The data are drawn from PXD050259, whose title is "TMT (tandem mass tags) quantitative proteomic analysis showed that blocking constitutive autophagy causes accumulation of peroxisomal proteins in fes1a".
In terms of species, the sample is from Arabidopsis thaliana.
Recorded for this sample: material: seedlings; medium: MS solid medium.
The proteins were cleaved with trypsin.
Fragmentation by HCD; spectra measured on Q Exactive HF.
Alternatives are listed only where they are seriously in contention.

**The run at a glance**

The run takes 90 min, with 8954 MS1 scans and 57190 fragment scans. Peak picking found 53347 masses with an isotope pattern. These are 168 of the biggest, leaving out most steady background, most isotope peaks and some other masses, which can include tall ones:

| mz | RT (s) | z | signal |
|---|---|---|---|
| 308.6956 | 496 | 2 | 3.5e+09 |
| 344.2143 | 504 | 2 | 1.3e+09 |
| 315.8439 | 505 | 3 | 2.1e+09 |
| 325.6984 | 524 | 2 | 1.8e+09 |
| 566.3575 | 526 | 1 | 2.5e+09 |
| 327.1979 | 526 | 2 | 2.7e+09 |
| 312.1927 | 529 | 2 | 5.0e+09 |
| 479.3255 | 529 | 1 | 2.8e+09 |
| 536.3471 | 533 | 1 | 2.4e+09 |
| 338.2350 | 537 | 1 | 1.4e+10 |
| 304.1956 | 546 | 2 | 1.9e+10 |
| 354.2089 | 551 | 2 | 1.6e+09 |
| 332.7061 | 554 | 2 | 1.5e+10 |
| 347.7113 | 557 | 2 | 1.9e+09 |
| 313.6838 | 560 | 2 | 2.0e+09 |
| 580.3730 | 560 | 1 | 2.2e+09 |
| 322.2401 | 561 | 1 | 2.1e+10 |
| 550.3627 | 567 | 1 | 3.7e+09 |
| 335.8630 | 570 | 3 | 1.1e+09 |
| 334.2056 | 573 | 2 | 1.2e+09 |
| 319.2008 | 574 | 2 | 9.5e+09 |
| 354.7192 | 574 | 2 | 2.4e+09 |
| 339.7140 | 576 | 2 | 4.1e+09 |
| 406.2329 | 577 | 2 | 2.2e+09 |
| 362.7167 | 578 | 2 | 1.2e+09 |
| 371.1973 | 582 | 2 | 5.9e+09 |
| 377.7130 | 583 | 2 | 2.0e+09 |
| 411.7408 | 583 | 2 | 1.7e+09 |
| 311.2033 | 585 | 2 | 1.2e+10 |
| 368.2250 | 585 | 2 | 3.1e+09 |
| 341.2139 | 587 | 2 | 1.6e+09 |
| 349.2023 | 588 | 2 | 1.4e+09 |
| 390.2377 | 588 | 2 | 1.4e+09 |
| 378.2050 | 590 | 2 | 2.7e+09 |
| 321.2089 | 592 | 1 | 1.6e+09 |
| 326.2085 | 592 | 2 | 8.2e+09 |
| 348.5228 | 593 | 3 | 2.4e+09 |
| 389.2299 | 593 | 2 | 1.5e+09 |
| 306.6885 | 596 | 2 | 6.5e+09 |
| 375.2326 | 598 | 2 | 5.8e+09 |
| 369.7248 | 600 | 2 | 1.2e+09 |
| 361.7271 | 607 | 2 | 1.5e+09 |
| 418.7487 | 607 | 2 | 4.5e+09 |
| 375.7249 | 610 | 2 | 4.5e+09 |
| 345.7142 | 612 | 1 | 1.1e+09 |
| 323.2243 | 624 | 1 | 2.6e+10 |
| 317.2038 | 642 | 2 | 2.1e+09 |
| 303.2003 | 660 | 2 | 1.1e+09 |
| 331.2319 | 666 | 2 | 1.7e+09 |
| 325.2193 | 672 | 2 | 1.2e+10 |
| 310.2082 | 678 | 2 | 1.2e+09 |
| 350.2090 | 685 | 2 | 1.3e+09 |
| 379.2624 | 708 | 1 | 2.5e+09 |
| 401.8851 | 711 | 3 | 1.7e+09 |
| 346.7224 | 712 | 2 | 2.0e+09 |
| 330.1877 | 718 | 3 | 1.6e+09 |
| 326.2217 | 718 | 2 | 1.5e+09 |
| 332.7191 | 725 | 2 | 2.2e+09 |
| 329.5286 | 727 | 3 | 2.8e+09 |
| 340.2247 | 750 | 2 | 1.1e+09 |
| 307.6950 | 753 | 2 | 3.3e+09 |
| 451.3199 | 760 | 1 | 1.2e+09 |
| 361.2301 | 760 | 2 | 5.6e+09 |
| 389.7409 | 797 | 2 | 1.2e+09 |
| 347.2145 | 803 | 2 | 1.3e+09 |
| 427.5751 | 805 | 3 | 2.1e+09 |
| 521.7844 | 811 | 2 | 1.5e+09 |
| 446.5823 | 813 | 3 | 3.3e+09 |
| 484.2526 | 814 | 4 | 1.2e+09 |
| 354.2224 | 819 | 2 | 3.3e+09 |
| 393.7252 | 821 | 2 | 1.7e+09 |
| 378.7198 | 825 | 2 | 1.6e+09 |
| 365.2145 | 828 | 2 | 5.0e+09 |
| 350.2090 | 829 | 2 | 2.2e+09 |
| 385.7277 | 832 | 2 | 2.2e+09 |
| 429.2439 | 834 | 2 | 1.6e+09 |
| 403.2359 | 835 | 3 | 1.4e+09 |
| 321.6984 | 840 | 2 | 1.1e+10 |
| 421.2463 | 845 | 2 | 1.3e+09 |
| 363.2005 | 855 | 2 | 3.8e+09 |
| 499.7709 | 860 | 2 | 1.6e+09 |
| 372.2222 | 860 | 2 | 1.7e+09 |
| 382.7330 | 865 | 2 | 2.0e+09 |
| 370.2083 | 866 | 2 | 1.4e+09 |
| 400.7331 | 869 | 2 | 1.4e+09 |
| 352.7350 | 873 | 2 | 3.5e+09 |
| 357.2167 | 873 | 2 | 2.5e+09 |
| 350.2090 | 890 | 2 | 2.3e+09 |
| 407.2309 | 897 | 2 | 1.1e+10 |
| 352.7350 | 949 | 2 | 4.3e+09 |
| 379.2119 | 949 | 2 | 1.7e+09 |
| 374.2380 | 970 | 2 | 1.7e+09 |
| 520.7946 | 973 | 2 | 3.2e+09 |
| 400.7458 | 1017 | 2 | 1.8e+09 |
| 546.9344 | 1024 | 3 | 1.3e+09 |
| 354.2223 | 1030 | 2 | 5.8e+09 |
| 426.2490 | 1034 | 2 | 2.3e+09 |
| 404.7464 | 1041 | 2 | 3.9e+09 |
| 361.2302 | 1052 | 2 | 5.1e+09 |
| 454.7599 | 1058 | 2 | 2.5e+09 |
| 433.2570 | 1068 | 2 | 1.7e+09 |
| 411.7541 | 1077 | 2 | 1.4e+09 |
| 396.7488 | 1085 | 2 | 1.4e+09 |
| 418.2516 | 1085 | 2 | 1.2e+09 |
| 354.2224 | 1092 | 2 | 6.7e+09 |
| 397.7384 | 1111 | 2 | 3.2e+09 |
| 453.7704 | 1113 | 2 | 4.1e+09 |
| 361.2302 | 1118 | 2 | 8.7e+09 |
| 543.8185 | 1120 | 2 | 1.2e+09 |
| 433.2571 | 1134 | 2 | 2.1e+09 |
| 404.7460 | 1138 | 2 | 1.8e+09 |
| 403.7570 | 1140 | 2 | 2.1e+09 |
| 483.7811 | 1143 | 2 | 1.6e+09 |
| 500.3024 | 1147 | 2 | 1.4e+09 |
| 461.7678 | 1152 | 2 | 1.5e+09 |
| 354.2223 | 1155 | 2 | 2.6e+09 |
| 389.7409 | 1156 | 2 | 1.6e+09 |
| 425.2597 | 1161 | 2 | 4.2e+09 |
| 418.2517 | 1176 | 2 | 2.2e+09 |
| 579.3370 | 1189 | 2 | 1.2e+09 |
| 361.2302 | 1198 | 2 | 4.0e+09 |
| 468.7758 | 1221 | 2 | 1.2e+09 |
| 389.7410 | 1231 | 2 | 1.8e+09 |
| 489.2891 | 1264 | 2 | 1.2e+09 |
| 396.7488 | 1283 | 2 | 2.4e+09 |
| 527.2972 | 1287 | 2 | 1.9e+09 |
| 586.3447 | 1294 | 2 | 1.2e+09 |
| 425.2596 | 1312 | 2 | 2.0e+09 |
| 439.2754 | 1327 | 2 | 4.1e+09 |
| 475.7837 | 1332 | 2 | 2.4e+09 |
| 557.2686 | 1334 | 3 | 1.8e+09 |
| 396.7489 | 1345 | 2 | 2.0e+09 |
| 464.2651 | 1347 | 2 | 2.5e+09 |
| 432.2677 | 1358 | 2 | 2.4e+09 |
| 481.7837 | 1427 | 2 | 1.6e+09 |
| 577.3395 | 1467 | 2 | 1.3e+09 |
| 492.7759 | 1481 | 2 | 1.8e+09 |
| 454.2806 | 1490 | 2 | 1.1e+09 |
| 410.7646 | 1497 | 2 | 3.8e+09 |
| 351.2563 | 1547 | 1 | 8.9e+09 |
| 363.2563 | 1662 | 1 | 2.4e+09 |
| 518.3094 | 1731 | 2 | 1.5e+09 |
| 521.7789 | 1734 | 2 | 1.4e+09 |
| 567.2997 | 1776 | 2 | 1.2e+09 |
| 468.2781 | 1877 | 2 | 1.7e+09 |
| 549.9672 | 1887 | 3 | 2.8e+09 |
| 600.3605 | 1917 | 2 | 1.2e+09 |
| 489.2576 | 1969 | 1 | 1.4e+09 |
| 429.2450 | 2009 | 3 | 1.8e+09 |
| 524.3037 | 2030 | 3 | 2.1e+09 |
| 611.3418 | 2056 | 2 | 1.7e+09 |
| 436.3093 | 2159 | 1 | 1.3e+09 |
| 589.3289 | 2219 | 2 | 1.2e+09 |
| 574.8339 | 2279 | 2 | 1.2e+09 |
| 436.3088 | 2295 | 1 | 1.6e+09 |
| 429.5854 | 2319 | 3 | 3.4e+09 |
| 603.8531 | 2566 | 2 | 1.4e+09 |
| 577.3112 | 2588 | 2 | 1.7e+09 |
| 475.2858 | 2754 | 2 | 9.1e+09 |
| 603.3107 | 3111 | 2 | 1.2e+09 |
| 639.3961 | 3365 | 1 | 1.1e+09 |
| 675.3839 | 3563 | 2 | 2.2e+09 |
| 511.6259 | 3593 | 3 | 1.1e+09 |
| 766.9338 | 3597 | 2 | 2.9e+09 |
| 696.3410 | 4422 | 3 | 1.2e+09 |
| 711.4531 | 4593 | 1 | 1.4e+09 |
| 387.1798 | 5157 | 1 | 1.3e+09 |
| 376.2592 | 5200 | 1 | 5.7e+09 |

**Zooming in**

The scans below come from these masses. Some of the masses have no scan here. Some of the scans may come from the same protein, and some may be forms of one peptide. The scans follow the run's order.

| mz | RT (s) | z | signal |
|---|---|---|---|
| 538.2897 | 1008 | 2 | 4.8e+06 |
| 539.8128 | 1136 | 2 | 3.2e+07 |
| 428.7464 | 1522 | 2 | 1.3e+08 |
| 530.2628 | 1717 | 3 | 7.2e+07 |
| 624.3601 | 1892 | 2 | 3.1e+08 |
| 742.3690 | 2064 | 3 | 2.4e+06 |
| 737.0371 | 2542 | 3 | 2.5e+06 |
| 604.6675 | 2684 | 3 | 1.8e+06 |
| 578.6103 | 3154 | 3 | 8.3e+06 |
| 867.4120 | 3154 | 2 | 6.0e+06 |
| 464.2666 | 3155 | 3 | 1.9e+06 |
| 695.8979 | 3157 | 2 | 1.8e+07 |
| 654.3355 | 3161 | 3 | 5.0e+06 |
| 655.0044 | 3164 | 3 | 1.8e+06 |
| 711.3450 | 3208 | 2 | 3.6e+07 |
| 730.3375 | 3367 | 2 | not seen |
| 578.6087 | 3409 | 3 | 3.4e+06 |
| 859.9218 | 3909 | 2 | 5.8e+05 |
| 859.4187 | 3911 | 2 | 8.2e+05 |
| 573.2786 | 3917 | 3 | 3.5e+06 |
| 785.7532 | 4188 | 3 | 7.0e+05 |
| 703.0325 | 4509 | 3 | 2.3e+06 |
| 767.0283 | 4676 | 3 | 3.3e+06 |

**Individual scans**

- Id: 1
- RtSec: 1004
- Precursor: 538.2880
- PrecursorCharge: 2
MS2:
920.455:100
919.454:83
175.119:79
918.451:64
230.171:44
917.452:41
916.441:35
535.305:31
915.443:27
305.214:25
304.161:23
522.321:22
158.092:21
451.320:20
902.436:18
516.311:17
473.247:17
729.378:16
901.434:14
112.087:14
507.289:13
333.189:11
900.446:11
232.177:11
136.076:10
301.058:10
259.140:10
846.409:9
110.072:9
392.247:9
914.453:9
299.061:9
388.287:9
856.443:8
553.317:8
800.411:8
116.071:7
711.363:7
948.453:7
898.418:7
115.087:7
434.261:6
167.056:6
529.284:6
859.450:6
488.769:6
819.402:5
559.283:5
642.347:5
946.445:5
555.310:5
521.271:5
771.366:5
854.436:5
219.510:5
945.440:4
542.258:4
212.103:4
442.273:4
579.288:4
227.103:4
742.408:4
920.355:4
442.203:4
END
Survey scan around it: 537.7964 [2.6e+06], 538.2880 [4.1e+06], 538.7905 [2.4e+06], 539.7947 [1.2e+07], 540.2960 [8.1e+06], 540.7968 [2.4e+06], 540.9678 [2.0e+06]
ID: (tmtpro)-SYSSATR
Match confidence: near certain
Fragment assignments: 175.119 [y1] | 305.214 [cleaved tag] | 158.092 [y1-17] | 729.378 [b4] | 112.087 [imm(R-17)] | 136.076 [imm(Y)] | 259.140 [y2-17] | 392.247 [b1] | 800.411 [b5] | 711.363 [b4-18] | 529.284 [parent-18(2+)] | 642.347 [b3] | 555.310 [b2] | 521.271 [y5]

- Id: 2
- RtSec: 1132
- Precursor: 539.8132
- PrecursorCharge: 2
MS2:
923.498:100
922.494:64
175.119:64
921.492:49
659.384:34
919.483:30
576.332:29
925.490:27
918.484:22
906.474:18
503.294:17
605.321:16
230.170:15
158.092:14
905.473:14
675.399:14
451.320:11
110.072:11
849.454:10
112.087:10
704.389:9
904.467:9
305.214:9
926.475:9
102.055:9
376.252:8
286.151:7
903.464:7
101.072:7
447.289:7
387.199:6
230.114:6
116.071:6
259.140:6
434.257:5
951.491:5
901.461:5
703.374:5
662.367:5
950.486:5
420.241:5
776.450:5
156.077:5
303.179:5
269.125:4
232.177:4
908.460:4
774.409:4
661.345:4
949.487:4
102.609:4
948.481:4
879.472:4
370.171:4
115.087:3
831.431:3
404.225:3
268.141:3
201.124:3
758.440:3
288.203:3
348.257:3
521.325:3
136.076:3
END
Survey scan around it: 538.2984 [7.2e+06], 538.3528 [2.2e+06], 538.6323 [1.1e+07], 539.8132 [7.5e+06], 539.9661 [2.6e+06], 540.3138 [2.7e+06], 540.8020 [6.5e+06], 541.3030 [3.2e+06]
ID: (tmtpro)-AAEVTQR
Match confidence: very likely
Fragment assignments: 175.119 [y1] | 576.332 [b3] | 503.294 [y4] | 158.092 [y1-17] | 675.399 [b4] | 112.087 [imm(R-17)] | 305.214 [cleaved tag] | 102.055 [imm(E)] | 376.252 [b1] | 286.151 [y2-17] | 101.072 [imm(Q)] | 447.289 [b2] | 387.199 [y3-17] | 703.374 [y6] | 776.450 [b5] | 303.179 [y2] | 404.225 [y3] | 758.440 [b5-18] | 348.257 [a1]

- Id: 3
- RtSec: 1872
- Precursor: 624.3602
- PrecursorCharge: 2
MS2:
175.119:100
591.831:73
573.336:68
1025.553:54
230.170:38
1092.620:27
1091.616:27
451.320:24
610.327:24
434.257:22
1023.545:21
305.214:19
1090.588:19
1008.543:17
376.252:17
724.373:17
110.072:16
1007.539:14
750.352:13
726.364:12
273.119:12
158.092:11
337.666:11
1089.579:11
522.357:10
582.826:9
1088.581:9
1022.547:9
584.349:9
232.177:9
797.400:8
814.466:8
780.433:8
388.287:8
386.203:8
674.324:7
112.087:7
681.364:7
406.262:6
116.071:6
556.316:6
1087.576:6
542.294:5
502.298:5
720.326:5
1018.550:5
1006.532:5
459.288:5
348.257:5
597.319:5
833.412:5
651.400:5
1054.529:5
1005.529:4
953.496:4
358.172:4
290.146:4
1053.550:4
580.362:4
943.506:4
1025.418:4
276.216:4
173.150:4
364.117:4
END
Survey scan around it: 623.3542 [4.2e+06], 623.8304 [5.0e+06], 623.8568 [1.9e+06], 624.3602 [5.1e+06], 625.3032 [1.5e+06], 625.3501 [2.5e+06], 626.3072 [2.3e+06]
ID: unassigned

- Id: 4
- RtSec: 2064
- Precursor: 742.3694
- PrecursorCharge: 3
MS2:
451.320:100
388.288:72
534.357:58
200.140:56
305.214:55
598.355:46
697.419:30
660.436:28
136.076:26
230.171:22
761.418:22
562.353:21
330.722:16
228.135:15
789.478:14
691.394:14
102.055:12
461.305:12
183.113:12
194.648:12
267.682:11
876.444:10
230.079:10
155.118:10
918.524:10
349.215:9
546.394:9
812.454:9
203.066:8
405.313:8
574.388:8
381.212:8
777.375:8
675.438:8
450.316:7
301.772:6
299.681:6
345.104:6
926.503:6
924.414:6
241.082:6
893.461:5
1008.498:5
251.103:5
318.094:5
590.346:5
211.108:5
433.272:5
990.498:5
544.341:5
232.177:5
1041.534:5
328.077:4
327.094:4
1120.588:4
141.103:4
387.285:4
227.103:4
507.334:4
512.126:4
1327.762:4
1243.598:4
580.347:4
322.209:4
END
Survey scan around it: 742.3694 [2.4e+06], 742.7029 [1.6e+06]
ID: NLK(tmtpro)EESDDNDYM(ox)K(tmtpro)
Match confidence: near certain
Fragment assignments: 451.320 [y1] | 534.357 [y2-64] | 200.140 [a2] | 305.214 [cleaved tag] | 598.355 [y2] | 697.419 [y3-64] | 660.436 [b3] | 136.076 [imm(Y)] | 761.418 [y3] | 562.353 [int. K(tmtpro)E] | 330.722 [b3(2+)] | 228.135 [b2] | 789.478 [b4] | 691.394 [int. K(tmtpro)EE] | 102.055 [imm(E)] | 267.682 [y2-64(2+)] | 876.444 [y4] | 230.079 [int. DN] | 918.524 [b5] | 349.215 [y3-64(2+)] | 546.394 [int. LK(tmtpro)] | 203.066 [int. SD] | 381.212 [y3(2+)] | 675.438 [int. LK(tmtpro)E] | 299.681 [y2(2+)] | 345.104 [int. DDN] | 318.094 [int. SDD] | 211.108 [b2-17] | 544.341 [int. K(tmtpro)E-18] | 1120.588 [b7] | 580.347 [y2-18] | 322.209 [b3-17(2+)]

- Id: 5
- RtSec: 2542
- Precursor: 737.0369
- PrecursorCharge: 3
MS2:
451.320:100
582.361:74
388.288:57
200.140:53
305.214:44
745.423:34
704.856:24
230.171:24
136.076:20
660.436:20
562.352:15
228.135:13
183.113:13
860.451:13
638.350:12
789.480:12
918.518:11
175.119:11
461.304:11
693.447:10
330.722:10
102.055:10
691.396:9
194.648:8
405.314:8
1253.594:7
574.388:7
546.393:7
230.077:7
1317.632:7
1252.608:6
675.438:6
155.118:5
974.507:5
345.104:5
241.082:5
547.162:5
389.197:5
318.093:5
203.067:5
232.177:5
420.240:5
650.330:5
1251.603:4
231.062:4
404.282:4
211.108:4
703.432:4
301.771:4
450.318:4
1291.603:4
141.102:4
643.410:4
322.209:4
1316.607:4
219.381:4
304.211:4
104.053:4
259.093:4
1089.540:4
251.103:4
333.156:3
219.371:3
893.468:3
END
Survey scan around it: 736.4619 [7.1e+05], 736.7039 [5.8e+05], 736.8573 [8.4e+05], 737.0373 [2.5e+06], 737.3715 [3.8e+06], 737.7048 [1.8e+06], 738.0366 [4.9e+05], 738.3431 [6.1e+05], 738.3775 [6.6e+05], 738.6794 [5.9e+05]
Relative to scan 4, the neutral mass is about 16.00 Da lighter. Shared peaks include scan 4's b2, b3, b3(2+), b4, b5 and y1. Shifted by that mass: that scan's y2 to 582.361, y3 to 745.423, y4 to 860.451.
ID: NLK(tmtpro)EESDDNDYMK(tmtpro)
Match confidence: near certain
Fragment assignments: 451.320 [y1] | 582.361 [y2] | 200.140 [a2] | 305.214 [cleaved tag] | 745.423 [y3] | 136.076 [imm(Y)] | 660.436 [b3] | 562.352 [int. K(tmtpro)E] | 228.135 [b2] | 860.451 [y4] | 789.480 [b4] | 918.518 [b5] | 330.722 [b3(2+)] | 102.055 [imm(E)] | 691.396 [int. K(tmtpro)EE] | 546.393 [int. LK(tmtpro)] | 230.077 [int. DN] | 675.438 [int. LK(tmtpro)E] | 345.104 [int. DDN] | 241.082 [int. EE-18] | 318.093 [int. SDD] | 203.067 [int. SD] | 231.062 [int. DD] | 211.108 [b2-17] | 643.410 [b3-17] | 322.209 [b3-17(2+)] | 104.053 [imm(M)] | 259.093 [int. EE]

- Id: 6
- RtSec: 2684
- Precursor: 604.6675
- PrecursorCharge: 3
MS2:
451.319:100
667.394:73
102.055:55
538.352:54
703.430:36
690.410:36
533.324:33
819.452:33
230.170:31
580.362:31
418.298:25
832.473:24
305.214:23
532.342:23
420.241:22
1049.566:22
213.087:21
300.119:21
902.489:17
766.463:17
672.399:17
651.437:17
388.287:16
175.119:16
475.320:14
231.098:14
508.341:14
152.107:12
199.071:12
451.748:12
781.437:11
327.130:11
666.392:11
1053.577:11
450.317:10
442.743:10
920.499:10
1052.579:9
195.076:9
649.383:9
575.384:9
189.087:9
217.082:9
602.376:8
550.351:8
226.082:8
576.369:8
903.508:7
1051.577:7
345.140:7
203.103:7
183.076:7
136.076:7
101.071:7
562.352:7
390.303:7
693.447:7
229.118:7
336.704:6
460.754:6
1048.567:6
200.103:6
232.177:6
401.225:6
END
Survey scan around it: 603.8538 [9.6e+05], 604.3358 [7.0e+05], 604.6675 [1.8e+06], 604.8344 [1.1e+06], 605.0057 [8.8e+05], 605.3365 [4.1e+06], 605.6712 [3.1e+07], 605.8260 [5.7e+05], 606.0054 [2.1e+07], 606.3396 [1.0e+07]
ID: (tmtpro)-DIAVEAQNESK(tmtpro)
Match confidence: very likely
Fragment assignments: 451.319 [y1] | 667.394 [y3] | 102.055 [imm(E)] | 538.352 [y2] | 703.430 [b4] | 533.324 [b2] | 832.473 [b5] | 305.214 [cleaved tag] | 420.241 [b1] | 781.437 [y4] | 649.383 [y3-18] | 576.369 [a3] | 903.508 [b6] | 101.071 [imm(Q)]

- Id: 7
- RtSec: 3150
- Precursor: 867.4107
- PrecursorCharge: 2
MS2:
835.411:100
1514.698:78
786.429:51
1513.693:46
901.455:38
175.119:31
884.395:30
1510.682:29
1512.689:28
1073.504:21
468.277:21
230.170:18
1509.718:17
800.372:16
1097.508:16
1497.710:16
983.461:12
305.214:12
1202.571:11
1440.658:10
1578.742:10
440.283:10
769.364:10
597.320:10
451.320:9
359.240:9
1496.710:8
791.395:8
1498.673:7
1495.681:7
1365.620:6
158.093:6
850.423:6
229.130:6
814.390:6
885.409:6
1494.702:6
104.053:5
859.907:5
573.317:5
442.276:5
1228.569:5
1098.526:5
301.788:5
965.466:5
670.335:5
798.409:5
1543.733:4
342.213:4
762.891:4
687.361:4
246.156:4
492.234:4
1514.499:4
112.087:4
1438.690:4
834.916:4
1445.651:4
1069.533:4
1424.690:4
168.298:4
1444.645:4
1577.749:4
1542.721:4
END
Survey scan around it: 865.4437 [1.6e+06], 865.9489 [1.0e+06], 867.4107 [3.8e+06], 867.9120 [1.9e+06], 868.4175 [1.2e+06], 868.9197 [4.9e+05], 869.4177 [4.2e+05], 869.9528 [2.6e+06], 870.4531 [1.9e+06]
ID: (tmtpro)-YEGDDVNM(ox)MLAR
Match confidence: toss-up
Competing matches: (tmtpro)-YEGDDVNMM(ox)LAR - toss-up
Too few site-determining ions to place the modification firmly.
Fragment assignments, taking the likeliest candidate: 835.411 [parent-64(2+)] | 786.429 [y7-64] | 901.455 [y8-64] | 175.119 [y1] | 884.395 [b5] | 1073.504 [y10-64] | 468.277 [b1] | 1097.508 [b7] | 983.461 [b6] | 305.214 [cleaved tag] | 440.283 [a1] | 769.364 [b4] | 597.320 [b2] | 359.240 [y3] | 158.093 [y1-17] | 850.423 [y7] | 229.130 [y2-17] | 104.053 [imm(M)] | 573.317 [y5-64] | 342.213 [y3-17] | 687.361 [y6-64] | 246.156 [y2] | 112.087 [imm(R-17)]

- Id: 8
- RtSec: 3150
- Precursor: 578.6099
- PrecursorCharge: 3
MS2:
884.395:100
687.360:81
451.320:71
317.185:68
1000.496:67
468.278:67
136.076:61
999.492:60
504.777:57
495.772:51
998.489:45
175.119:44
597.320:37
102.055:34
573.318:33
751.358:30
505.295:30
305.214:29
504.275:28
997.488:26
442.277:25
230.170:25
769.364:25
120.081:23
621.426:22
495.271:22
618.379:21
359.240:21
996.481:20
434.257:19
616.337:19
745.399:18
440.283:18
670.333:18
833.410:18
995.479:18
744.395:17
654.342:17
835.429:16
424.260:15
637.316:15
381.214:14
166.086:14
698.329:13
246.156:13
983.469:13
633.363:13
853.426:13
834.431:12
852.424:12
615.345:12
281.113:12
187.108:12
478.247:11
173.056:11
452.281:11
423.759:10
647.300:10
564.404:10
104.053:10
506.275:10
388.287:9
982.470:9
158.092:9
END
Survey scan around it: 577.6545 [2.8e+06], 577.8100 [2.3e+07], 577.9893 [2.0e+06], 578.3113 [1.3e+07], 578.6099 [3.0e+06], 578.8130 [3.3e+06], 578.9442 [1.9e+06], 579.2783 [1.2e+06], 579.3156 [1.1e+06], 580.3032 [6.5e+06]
ID: (tmtpro)-YEGDDVNMM(ox)LAR
Match confidence: very likely
Competing matches: (tmtpro)-YEGDDVNM(ox)MLAR - long shot
Too few site-determining ions to place the modification firmly.
Fragment assignments, taking the likeliest candidate: 884.395 [b5] | 687.360 [y6-64] | 468.278 [b1] | 136.076 [imm(Y)] | 175.119 [y1] | 597.320 [b2] | 102.055 [imm(E)] | 573.318 [y5-64] | 751.358 [y6] | 305.214 [cleaved tag] | 442.277 [y4-64] | 769.364 [b4] | 359.240 [y3] | 440.283 [a1] | 654.342 [b3] | 637.316 [y5] | 246.156 [y2] | 983.469 [b6] | 104.053 [imm(M)] | 506.275 [y4] | 158.092 [y1-17]

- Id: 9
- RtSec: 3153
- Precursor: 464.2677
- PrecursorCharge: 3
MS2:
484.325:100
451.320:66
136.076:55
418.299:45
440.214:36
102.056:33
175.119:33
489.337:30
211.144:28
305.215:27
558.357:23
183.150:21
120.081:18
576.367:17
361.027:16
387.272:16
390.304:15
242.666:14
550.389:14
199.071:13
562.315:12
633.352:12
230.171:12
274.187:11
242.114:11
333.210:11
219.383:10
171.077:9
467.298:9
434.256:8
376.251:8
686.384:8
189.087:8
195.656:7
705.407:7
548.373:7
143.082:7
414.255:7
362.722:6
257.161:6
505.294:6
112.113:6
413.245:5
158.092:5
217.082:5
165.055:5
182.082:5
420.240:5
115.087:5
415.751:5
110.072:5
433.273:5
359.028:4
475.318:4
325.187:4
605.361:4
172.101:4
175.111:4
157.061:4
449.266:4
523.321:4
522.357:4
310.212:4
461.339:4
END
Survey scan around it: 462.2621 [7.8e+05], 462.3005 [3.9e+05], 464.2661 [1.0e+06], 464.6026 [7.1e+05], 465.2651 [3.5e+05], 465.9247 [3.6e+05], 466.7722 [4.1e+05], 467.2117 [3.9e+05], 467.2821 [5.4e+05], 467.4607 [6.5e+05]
ID: (tmtpro)-IASESDPLVR
Match confidence: near certain
Fragment assignments: 484.325 [y4] | 418.299 [b1] | 102.056 [imm(E)] | 175.119 [y1] | 489.337 [b2] | 305.215 [cleaved tag] | 558.357 [b3-18] | 576.367 [b3] | 387.272 [y3] | 390.304 [a1] | 242.666 [y4(2+)] | 274.187 [y2] | 467.298 [y4-17] | 686.384 [y6] | 705.407 [b4] | 548.373 [a3] | 257.161 [y2-17] | 158.092 [y1-17] | 310.212 [int. PLV] | 461.339 [a2]

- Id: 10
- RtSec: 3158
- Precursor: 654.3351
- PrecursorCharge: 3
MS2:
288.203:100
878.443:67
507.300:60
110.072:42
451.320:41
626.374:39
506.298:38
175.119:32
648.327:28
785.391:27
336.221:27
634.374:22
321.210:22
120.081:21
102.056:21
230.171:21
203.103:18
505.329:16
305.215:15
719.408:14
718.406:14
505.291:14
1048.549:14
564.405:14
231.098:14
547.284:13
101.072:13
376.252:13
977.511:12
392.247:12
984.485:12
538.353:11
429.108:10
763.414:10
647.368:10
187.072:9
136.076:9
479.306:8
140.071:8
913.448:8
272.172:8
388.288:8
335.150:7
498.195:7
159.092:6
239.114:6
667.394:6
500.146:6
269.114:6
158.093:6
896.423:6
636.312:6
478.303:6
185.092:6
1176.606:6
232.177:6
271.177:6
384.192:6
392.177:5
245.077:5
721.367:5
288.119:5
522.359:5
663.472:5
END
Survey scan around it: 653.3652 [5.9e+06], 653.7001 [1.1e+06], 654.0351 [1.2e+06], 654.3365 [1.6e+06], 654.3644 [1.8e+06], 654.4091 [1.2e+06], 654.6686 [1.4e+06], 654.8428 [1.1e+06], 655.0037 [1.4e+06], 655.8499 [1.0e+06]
ID: (tmtpro)-SIEEDVAQHTSGDLR
Match confidence: near certain
Fragment assignments: 288.203 [y2] | 878.443 [b5] | 110.072 [imm(H)] | 175.119 [y1] | 648.327 [y6] | 785.391 [y7] | 634.374 [b3] | 102.056 [imm(E)] | 505.329 [b2] | 305.215 [cleaved tag] | 1048.549 [b7] | 547.284 [y5] | 101.072 [imm(Q)] | 977.511 [b6] | 392.247 [b1] | 984.485 [y9] | 763.414 [b4] | 913.448 [y8] | 239.114 [int. HT] | 158.093 [y1-17] | 896.423 [y8-17] | 1176.606 [b8] | 271.177 [y2-17] | 384.192 [y7-18(2+)] | 245.077 [int. ED]

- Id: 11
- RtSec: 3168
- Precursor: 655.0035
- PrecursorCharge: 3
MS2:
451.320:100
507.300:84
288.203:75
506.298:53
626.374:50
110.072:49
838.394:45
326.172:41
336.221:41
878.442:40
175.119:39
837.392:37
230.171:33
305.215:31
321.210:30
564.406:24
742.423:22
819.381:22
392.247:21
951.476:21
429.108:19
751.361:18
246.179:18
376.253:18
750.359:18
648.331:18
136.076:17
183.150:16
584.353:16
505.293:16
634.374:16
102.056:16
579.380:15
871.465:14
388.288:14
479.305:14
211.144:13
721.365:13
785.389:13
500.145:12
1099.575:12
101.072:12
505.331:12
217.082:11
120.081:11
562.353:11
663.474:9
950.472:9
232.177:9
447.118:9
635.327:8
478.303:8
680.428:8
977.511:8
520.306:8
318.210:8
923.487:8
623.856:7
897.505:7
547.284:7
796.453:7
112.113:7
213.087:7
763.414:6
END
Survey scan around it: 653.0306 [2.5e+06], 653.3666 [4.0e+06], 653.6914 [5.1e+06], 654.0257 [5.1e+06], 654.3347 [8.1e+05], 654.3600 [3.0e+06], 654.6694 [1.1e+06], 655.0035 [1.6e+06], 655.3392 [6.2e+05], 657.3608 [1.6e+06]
ID: (tmtpro)-SIEEDVAQHTSGDLR picked at isotope +2
Match confidence: near certain
Fragment assignments: 288.203 [y2] | 110.072 [imm(H)] | 878.442 [b5] | 175.119 [y1] | 305.215 [cleaved tag] | 392.247 [b1] | 648.331 [y6] | 634.374 [b3] | 102.056 [imm(E)] | 785.389 [y7] | 101.072 [imm(Q)] | 505.331 [b2] | 977.511 [b6] | 547.284 [y5] | 763.414 [b4]

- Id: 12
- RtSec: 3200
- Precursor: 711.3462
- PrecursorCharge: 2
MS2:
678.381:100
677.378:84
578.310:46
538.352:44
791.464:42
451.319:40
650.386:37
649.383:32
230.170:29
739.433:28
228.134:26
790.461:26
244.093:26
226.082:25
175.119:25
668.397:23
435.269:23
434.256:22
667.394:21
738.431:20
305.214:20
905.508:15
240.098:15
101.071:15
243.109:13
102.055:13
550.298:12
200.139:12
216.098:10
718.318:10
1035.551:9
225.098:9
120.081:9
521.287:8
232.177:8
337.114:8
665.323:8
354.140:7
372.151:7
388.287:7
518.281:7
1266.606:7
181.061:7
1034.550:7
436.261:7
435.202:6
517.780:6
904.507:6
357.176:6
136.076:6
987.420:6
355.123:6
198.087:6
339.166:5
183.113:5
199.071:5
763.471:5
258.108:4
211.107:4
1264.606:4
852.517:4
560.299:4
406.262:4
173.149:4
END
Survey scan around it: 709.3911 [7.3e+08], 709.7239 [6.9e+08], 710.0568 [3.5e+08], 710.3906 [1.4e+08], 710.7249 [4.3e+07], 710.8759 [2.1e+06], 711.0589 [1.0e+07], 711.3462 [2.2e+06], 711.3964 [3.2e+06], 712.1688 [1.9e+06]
ID: (tmtpro)-SYSDDDFIR
Match confidence: very likely
Fragment assignments: 175.119 [y1] | 435.269 [y3] | 305.214 [cleaved tag] | 550.298 [y4] | 120.081 [imm(F)] | 665.323 [y5] | 136.076 [imm(Y)] | 987.420 [b6]

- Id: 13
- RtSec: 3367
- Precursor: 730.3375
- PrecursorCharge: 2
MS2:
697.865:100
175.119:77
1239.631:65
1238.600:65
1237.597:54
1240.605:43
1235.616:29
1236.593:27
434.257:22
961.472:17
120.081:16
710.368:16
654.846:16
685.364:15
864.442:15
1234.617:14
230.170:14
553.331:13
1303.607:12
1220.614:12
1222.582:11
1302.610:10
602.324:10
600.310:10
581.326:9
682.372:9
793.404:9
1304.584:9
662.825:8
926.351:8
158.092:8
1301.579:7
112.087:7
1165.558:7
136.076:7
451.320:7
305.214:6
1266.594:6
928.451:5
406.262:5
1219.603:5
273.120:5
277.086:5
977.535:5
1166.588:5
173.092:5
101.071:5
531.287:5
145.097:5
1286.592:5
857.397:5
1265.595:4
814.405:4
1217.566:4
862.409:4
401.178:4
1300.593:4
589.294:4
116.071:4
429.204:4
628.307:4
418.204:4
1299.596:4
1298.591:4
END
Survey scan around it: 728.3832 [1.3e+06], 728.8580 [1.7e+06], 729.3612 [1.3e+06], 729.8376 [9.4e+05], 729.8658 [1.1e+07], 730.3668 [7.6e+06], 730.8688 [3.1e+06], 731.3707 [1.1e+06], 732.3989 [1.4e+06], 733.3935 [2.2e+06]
ID: (tmtpro)-LDMAEEC(cam)MR picked at isotope +1
Match confidence: long shot
Fragment assignments: 175.119 [y1] | 864.442 [b5] | 926.351 [y7] | 158.092 [y1-17] | 112.087 [imm(R-17)] | 305.214 [cleaved tag]

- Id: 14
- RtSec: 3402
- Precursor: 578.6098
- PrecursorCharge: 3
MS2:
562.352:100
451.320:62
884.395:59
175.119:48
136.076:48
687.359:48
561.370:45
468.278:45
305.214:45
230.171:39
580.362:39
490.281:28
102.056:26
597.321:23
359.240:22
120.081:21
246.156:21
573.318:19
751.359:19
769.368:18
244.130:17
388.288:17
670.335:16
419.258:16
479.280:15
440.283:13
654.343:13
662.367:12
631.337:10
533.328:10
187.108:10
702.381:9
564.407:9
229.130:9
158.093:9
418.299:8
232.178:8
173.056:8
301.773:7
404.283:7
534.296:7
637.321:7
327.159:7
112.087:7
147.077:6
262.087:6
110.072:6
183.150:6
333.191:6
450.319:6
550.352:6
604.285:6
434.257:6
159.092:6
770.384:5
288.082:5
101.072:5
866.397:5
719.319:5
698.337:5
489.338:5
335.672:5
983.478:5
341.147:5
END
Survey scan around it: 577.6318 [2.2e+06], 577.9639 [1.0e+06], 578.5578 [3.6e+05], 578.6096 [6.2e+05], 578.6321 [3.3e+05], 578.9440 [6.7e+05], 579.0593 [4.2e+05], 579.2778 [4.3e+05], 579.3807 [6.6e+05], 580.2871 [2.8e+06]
The same precursor as scan 8, but 4 min later. A modification may sit on another residue here, which would move the fragments between the two sites. Shared peaks include scan 8's b3, b4, b5, y1, y2, y3, y5 and y6.
ID: (tmtpro)-YEGDDVNM(ox)MLAR
Match confidence: near certain
Fragment assignments: 884.395 [b5] | 175.119 [y1] | 136.076 [imm(Y)] | 687.359 [y6-64] | 468.278 [b1] | 305.214 [cleaved tag] | 490.281 [y4] | 102.056 [imm(E)] | 597.321 [b2] | 359.240 [y3] | 246.156 [y2] | 573.318 [y5-64] | 751.359 [y6] | 769.368 [b4] | 440.283 [a1] | 654.343 [b3] | 229.130 [y2-17] | 158.093 [y1-17] | 637.321 [y5] | 112.087 [imm(R-17)] | 288.082 [int. GDD]

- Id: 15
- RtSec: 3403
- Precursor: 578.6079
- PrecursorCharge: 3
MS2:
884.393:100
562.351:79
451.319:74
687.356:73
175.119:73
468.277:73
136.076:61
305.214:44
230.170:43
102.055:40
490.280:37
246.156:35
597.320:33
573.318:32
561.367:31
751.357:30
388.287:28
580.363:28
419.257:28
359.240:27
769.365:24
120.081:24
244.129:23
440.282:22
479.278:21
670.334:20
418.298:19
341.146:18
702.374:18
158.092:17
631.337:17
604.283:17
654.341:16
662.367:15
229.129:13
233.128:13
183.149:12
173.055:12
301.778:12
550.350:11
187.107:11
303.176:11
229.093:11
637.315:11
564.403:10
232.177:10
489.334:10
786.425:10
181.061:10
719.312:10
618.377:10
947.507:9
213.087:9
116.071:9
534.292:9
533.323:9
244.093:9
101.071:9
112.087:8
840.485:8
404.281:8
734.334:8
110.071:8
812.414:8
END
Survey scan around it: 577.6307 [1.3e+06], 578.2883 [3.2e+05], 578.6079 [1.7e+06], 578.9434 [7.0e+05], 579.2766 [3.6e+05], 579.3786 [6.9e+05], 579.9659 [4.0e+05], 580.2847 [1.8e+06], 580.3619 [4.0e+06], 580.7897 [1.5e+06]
Same precursor as scan 14 and at about the same time. The peaks in common include that scan's b4, b5, y1, y2, y3, y4, y5 and y6.
ID: (tmtpro)-YEGDDVNM(ox)MLAR
Match confidence: very likely
Fragment assignments: 884.393 [b5] | 687.356 [y6-64] | 175.119 [y1] | 468.277 [b1] | 136.076 [imm(Y)] | 305.214 [cleaved tag] | 102.055 [imm(E)] | 490.280 [y4] | 246.156 [y2] | 597.320 [b2] | 573.318 [y5-64] | 751.357 [y6] | 359.240 [y3] | 769.365 [b4] | 440.282 [a1] | 158.092 [y1-17] | 654.341 [b3] | 229.129 [y2-17] | 637.315 [y5] | 786.425 [y7-64] | 112.087 [imm(R-17)] | 734.334 [y6-17]

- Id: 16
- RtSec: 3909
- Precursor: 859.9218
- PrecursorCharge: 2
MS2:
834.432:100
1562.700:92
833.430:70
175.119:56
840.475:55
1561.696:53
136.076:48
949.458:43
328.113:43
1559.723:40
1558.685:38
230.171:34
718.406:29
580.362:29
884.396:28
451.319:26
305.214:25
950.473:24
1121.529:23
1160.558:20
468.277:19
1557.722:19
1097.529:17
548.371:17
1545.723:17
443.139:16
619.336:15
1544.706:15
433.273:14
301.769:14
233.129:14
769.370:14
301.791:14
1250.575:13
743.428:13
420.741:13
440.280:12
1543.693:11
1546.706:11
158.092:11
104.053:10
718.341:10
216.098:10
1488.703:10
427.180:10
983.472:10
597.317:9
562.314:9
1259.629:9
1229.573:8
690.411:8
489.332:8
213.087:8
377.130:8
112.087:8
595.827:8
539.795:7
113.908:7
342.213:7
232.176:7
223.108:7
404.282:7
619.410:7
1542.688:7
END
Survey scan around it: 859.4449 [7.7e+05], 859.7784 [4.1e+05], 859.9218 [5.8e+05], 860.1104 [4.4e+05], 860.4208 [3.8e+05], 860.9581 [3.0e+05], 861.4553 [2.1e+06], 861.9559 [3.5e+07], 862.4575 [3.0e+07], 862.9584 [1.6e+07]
ID: (tmtpro)-YEGDDVNMMLAR picked at isotope +1
Match confidence: very likely
Fragment assignments: 834.432 [y7] | 175.119 [y1] | 136.076 [imm(Y)] | 949.458 [y8] | 884.396 [b5] | 305.214 [cleaved tag] | 468.277 [b1] | 1544.706 [b11 iso1] | 769.370 [b4] | 440.280 [a1] | 1543.693 [b11] | 158.092 [y1-17] | 104.053 [imm(M)] | 718.341 [y6-17] | 983.472 [b6] | 597.317 [b2] | 377.130 [int. NMM] | 112.087 [imm(R-17)] | 342.213 [y3-17]

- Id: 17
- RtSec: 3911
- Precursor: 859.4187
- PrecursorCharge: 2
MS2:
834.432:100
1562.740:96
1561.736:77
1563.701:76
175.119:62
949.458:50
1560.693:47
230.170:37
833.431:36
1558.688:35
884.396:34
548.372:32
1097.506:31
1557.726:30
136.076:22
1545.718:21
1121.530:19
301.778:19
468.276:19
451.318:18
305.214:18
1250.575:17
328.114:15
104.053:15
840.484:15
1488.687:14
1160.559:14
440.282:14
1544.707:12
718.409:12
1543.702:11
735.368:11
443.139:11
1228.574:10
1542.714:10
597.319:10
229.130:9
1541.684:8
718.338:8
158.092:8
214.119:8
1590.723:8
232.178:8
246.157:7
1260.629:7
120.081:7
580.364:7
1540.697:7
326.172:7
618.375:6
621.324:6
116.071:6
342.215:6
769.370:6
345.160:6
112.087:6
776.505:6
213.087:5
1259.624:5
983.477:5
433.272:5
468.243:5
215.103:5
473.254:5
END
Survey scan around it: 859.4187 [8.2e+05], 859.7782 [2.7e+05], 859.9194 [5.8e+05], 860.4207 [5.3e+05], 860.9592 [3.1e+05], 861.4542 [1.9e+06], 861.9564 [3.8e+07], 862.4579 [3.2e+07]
Against scan 15, the neutral mass is about 15.98 Da lighter. The peaks in common include scan 15's b1, b2, b4, b5, y1 and y2. Shifted by that mass: that scan's y5 to 621.324, y6 to 735.368.
ID: (tmtpro)-YEGDDVNMMLAR
Match confidence: near certain
Fragment assignments: 834.432 [y7] | 175.119 [y1] | 949.458 [y8] | 884.396 [b5] | 1097.506 [b7] | 136.076 [imm(Y)] | 1545.718 [b11 iso2] | 468.276 [b1] | 305.214 [cleaved tag] | 1250.575 [y11] | 104.053 [imm(M)] | 440.282 [a1] | 1544.707 [b11 iso1] | 1543.702 [b11] | 735.368 [y6] | 597.319 [b2] | 229.130 [y2-17] | 718.338 [y6-17] | 158.092 [y1-17] | 246.157 [y2] | 621.324 [y5] | 342.215 [y3-17] | 769.370 [b4] | 345.160 [int. VNM] | 112.087 [imm(R-17)] | 983.477 [b6] | 473.254 [y4-17]

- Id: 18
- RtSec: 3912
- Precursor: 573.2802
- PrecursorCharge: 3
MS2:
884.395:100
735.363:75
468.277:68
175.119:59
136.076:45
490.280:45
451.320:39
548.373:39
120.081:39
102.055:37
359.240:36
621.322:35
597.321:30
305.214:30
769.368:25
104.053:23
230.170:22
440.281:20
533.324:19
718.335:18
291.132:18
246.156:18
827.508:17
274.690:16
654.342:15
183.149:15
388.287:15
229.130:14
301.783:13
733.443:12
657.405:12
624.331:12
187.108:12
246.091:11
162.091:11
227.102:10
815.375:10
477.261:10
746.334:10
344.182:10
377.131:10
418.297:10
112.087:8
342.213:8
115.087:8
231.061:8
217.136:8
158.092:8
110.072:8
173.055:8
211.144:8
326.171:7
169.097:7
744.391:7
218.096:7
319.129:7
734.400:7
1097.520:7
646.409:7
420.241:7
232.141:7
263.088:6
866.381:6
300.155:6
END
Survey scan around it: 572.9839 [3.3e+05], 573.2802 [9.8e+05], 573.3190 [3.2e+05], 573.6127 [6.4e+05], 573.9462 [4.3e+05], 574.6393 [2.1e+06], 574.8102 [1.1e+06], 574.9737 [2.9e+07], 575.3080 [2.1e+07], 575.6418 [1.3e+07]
The same neutral mass as scan 17, at another charge and at about the same time. The peaks in common include that scan's b1, b2, b4, b5, y1, y2, y5 and y6.
ID: (tmtpro)-YEGDDVNMMLAR
Match confidence: near certain
Fragment assignments: 884.395 [b5] | 735.363 [y6] | 468.277 [b1] | 175.119 [y1] | 136.076 [imm(Y)] | 490.280 [y4] | 102.055 [imm(E)] | 359.240 [y3] | 621.322 [y5] | 597.321 [b2] | 305.214 [cleaved tag] | 769.368 [b4] | 104.053 [imm(M)] | 440.281 [a1] | 718.335 [y6-17] | 246.156 [y2] | 654.342 [b3] | 229.130 [y2-17] | 246.091 [int. NM] | 377.131 [int. NMM] | 112.087 [imm(R-17)] | 342.213 [y3-17] | 231.061 [int. DD] | 158.092 [y1-17] | 173.055 [int. GD] | 218.096 [int. NM-28] | 263.088 [int. MM] | 866.381 [b5-18]

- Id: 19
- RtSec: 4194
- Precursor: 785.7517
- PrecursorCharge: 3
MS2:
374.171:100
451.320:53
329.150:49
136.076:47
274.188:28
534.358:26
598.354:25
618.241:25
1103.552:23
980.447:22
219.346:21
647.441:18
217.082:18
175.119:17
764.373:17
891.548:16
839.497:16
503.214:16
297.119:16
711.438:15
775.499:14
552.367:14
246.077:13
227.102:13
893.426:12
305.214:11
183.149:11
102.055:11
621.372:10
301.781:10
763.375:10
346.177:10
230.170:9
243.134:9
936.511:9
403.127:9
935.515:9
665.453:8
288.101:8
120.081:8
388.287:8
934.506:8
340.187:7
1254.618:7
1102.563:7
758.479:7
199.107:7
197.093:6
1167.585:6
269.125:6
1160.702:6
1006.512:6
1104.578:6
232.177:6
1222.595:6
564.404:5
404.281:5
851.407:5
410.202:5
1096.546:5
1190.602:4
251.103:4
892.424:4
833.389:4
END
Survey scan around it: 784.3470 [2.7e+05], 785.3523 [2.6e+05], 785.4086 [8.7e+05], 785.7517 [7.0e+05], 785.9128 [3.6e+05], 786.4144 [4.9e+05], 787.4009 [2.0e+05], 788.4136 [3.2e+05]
ID: (tmtpro)-SQDESELELEPELTK(tmtpro)
Match confidence: near certain
Fragment assignments: 451.320 [y1] | 534.358 [y2-18] | 980.447 [b6] | 647.441 [y3-18] | 764.373 [b4] | 891.548 [y5] | 552.367 [y2] | 305.214 [cleaved tag] | 102.055 [imm(E)] | 665.453 [y3] | 340.187 [int. LEP] | 851.407 [b5] | 833.389 [b5-18]

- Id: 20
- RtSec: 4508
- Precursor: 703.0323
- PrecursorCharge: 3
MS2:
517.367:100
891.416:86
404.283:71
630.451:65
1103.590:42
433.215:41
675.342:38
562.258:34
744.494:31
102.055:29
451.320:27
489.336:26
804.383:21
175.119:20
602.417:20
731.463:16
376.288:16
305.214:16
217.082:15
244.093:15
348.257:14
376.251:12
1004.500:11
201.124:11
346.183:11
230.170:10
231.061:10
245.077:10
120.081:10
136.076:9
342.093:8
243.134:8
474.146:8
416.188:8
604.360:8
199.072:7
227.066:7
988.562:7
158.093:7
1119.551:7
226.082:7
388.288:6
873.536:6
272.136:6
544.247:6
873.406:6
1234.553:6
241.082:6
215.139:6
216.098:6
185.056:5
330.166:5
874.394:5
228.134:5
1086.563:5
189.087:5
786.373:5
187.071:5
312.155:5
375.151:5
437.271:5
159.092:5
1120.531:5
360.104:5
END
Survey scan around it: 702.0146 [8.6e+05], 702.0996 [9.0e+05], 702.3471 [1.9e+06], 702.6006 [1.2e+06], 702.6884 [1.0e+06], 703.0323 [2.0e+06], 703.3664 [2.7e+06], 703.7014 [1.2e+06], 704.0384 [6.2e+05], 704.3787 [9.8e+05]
ID: (tmtpro)-VLLNEDDISELESGNR
Match confidence: near certain
Fragment assignments: 517.367 [b2] | 891.416 [y8] | 404.283 [b1] | 630.451 [b3] | 1103.590 [b7] | 433.215 [y4] | 675.342 [y6] | 562.258 [y5] | 744.494 [b4] | 102.055 [imm(E)] | 804.383 [y7] | 175.119 [y1] | 376.288 [a1] | 305.214 [cleaved tag] | 217.082 [int. SE] | 244.093 [int. NE] | 1004.500 [y9] | 201.124 [int. IS] | 346.183 [y3] | 231.061 [int. DD] | 245.077 [int. ED] | 342.093 [int. EDD-18] | 243.134 [int. EL] | 474.146 [int. NEDD] | 416.188 [y4-17] | 199.072 [int. SE-18] | 227.066 [int. ED-18] | 988.562 [b6] | 158.093 [y1-17] | 226.082 [int. NE-18] | 873.536 [b5] | 272.136 [y2-17] | 544.247 [y5-18] | 873.406 [y8-18] | 1234.553 [y11] | 215.139 [int. EL-28] | 216.098 [int. NE-28] | 330.166 [int. ISE] | 874.394 [y8-17] | 228.134 [int. LN] | 1086.563 [b7-17] | 189.087 [int. SE-28] | 786.373 [y7-18] | 312.155 [int. ISE-18] | 360.104 [int. EDD]

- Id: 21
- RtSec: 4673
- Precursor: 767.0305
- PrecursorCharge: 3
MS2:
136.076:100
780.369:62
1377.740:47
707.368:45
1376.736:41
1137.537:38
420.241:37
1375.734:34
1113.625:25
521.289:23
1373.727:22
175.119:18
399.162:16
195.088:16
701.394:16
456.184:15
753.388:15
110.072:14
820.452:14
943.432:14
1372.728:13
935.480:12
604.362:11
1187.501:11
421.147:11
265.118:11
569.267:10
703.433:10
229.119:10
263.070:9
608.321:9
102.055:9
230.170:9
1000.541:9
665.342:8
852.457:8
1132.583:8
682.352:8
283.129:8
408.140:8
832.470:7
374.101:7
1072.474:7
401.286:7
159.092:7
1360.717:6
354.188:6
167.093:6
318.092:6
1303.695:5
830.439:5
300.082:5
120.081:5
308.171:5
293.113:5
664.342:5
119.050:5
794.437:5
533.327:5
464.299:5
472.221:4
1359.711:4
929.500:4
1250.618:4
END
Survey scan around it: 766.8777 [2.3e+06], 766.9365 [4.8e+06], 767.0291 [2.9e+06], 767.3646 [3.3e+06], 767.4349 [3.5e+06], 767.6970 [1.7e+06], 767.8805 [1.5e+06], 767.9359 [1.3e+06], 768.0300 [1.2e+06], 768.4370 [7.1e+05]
ID: (tmtpro)-DTSGDYEDM(ox)LVALLGHGDA
Match confidence: near certain
Fragment assignments: 136.076 [imm(Y)] | 780.369 [b5] | 420.241 [b1] | 521.289 [b2] | 399.162 [y4] | 456.184 [y5] | 753.388 [y8] | 110.072 [imm(H)] | 943.432 [b6] | 1187.501 [b8] | 569.267 [y6] | 608.321 [b3] | 102.055 [imm(E)] | 665.342 [b4] | 852.457 [y9] | 682.352 [y7] | 408.140 [int. DYE] | 1072.474 [b7] | 308.171 [int. LGH] | 664.342 [y7-18]
Probable second peptide in the scan: (tmtpro)-DLAVEGNEIIR [z=2] - 175.119 [y1] | 401.286 [y3] | 533.327 [b2] | 604.362 [b3] | 701.394 [y6] | 703.433 [b4] | 830.439 [y7] | 832.470 [b5] | 929.500 [y8] | 1000.541 [y9] | 1113.625 [y10] | 1132.583 [b8]

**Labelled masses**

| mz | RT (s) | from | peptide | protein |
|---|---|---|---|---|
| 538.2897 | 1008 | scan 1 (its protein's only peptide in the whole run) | (tmtpro)-SYSSATR | At2g35920 (rests on one peptide) |
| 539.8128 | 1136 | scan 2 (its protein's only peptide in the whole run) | (tmtpro)-AAEVTQR | GAT1 (rests on one peptide) |
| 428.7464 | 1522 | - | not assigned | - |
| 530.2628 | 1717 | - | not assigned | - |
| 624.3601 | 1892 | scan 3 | not assigned | - |
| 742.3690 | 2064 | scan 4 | NLK(tmtpro)EESDDNDYM(ox)K(tmtpro) | ANN2 |
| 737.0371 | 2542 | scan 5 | NLK(tmtpro)EESDDNDYMK(tmtpro) | ANN2 |
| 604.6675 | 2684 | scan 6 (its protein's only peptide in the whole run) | (tmtpro)-DIAVEAQNESK(tmtpro) | At1g79990 (rests on one peptide) |
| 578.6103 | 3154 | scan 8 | (tmtpro)-YEGDDVNMM(ox)LAR (site uncertain) | ANN2 |
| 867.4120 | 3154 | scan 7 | (tmtpro)-YEGDDVNM(ox)MLAR (site uncertain) | ANN2 |
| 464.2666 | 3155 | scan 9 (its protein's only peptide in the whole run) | (tmtpro)-IASESDPLVR | DNAJ heat shock N-terminal domain-containing protein (F4HWD5) (rests on one peptide) |
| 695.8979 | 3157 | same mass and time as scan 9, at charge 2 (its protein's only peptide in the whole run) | (tmtpro)-IASESDPLVR | DNAJ heat shock N-terminal domain-containing protein (F4HWD5) (rests on one peptide) |
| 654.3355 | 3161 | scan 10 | (tmtpro)-SIEEDVAQHTSGDLR | ANN2 |
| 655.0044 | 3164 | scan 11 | (tmtpro)-SIEEDVAQHTSGDLR picked at isotope +2 | ANN2 |
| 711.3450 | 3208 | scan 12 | (tmtpro)-SYSDDDFIR | ANN2 |
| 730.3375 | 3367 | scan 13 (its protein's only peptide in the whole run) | (tmtpro)-LDMAEEC(cam)MR picked at isotope +1 (only a guess) | At1g79990, if the peptide is right (rests on one peptide) |
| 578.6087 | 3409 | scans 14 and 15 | (tmtpro)-YEGDDVNM(ox)MLAR | ANN2 |
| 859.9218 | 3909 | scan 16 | (tmtpro)-YEGDDVNMMLAR picked at isotope +1 | ANN2 |
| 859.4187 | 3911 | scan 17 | (tmtpro)-YEGDDVNMMLAR | ANN2 |
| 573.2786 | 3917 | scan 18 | (tmtpro)-YEGDDVNMMLAR | ANN2 |
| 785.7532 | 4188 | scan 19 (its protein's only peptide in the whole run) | (tmtpro)-SQDESELELEPELTK(tmtpro) | hypothetical protein (A0A7G2FF39) (rests on one peptide) |
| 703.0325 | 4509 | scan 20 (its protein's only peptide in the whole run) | (tmtpro)-VLLNEDDISELESGNR | F1P2.160 (rests on one peptide) |
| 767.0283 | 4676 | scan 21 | (tmtpro)-DTSGDYEDM(ox)LVALLGHGDA | ANN2 |

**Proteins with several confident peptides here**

- Scans 4, 5, 7, 8, 10, 11, 12, 14, 15, 16, 17, 18 and 21: 5 peptides of Annexin D2 (ANN2, Q9XEE2). These scans cover residues 132-146, 158-169, 183-191, 219-231 and 299-317 of its 317 residues.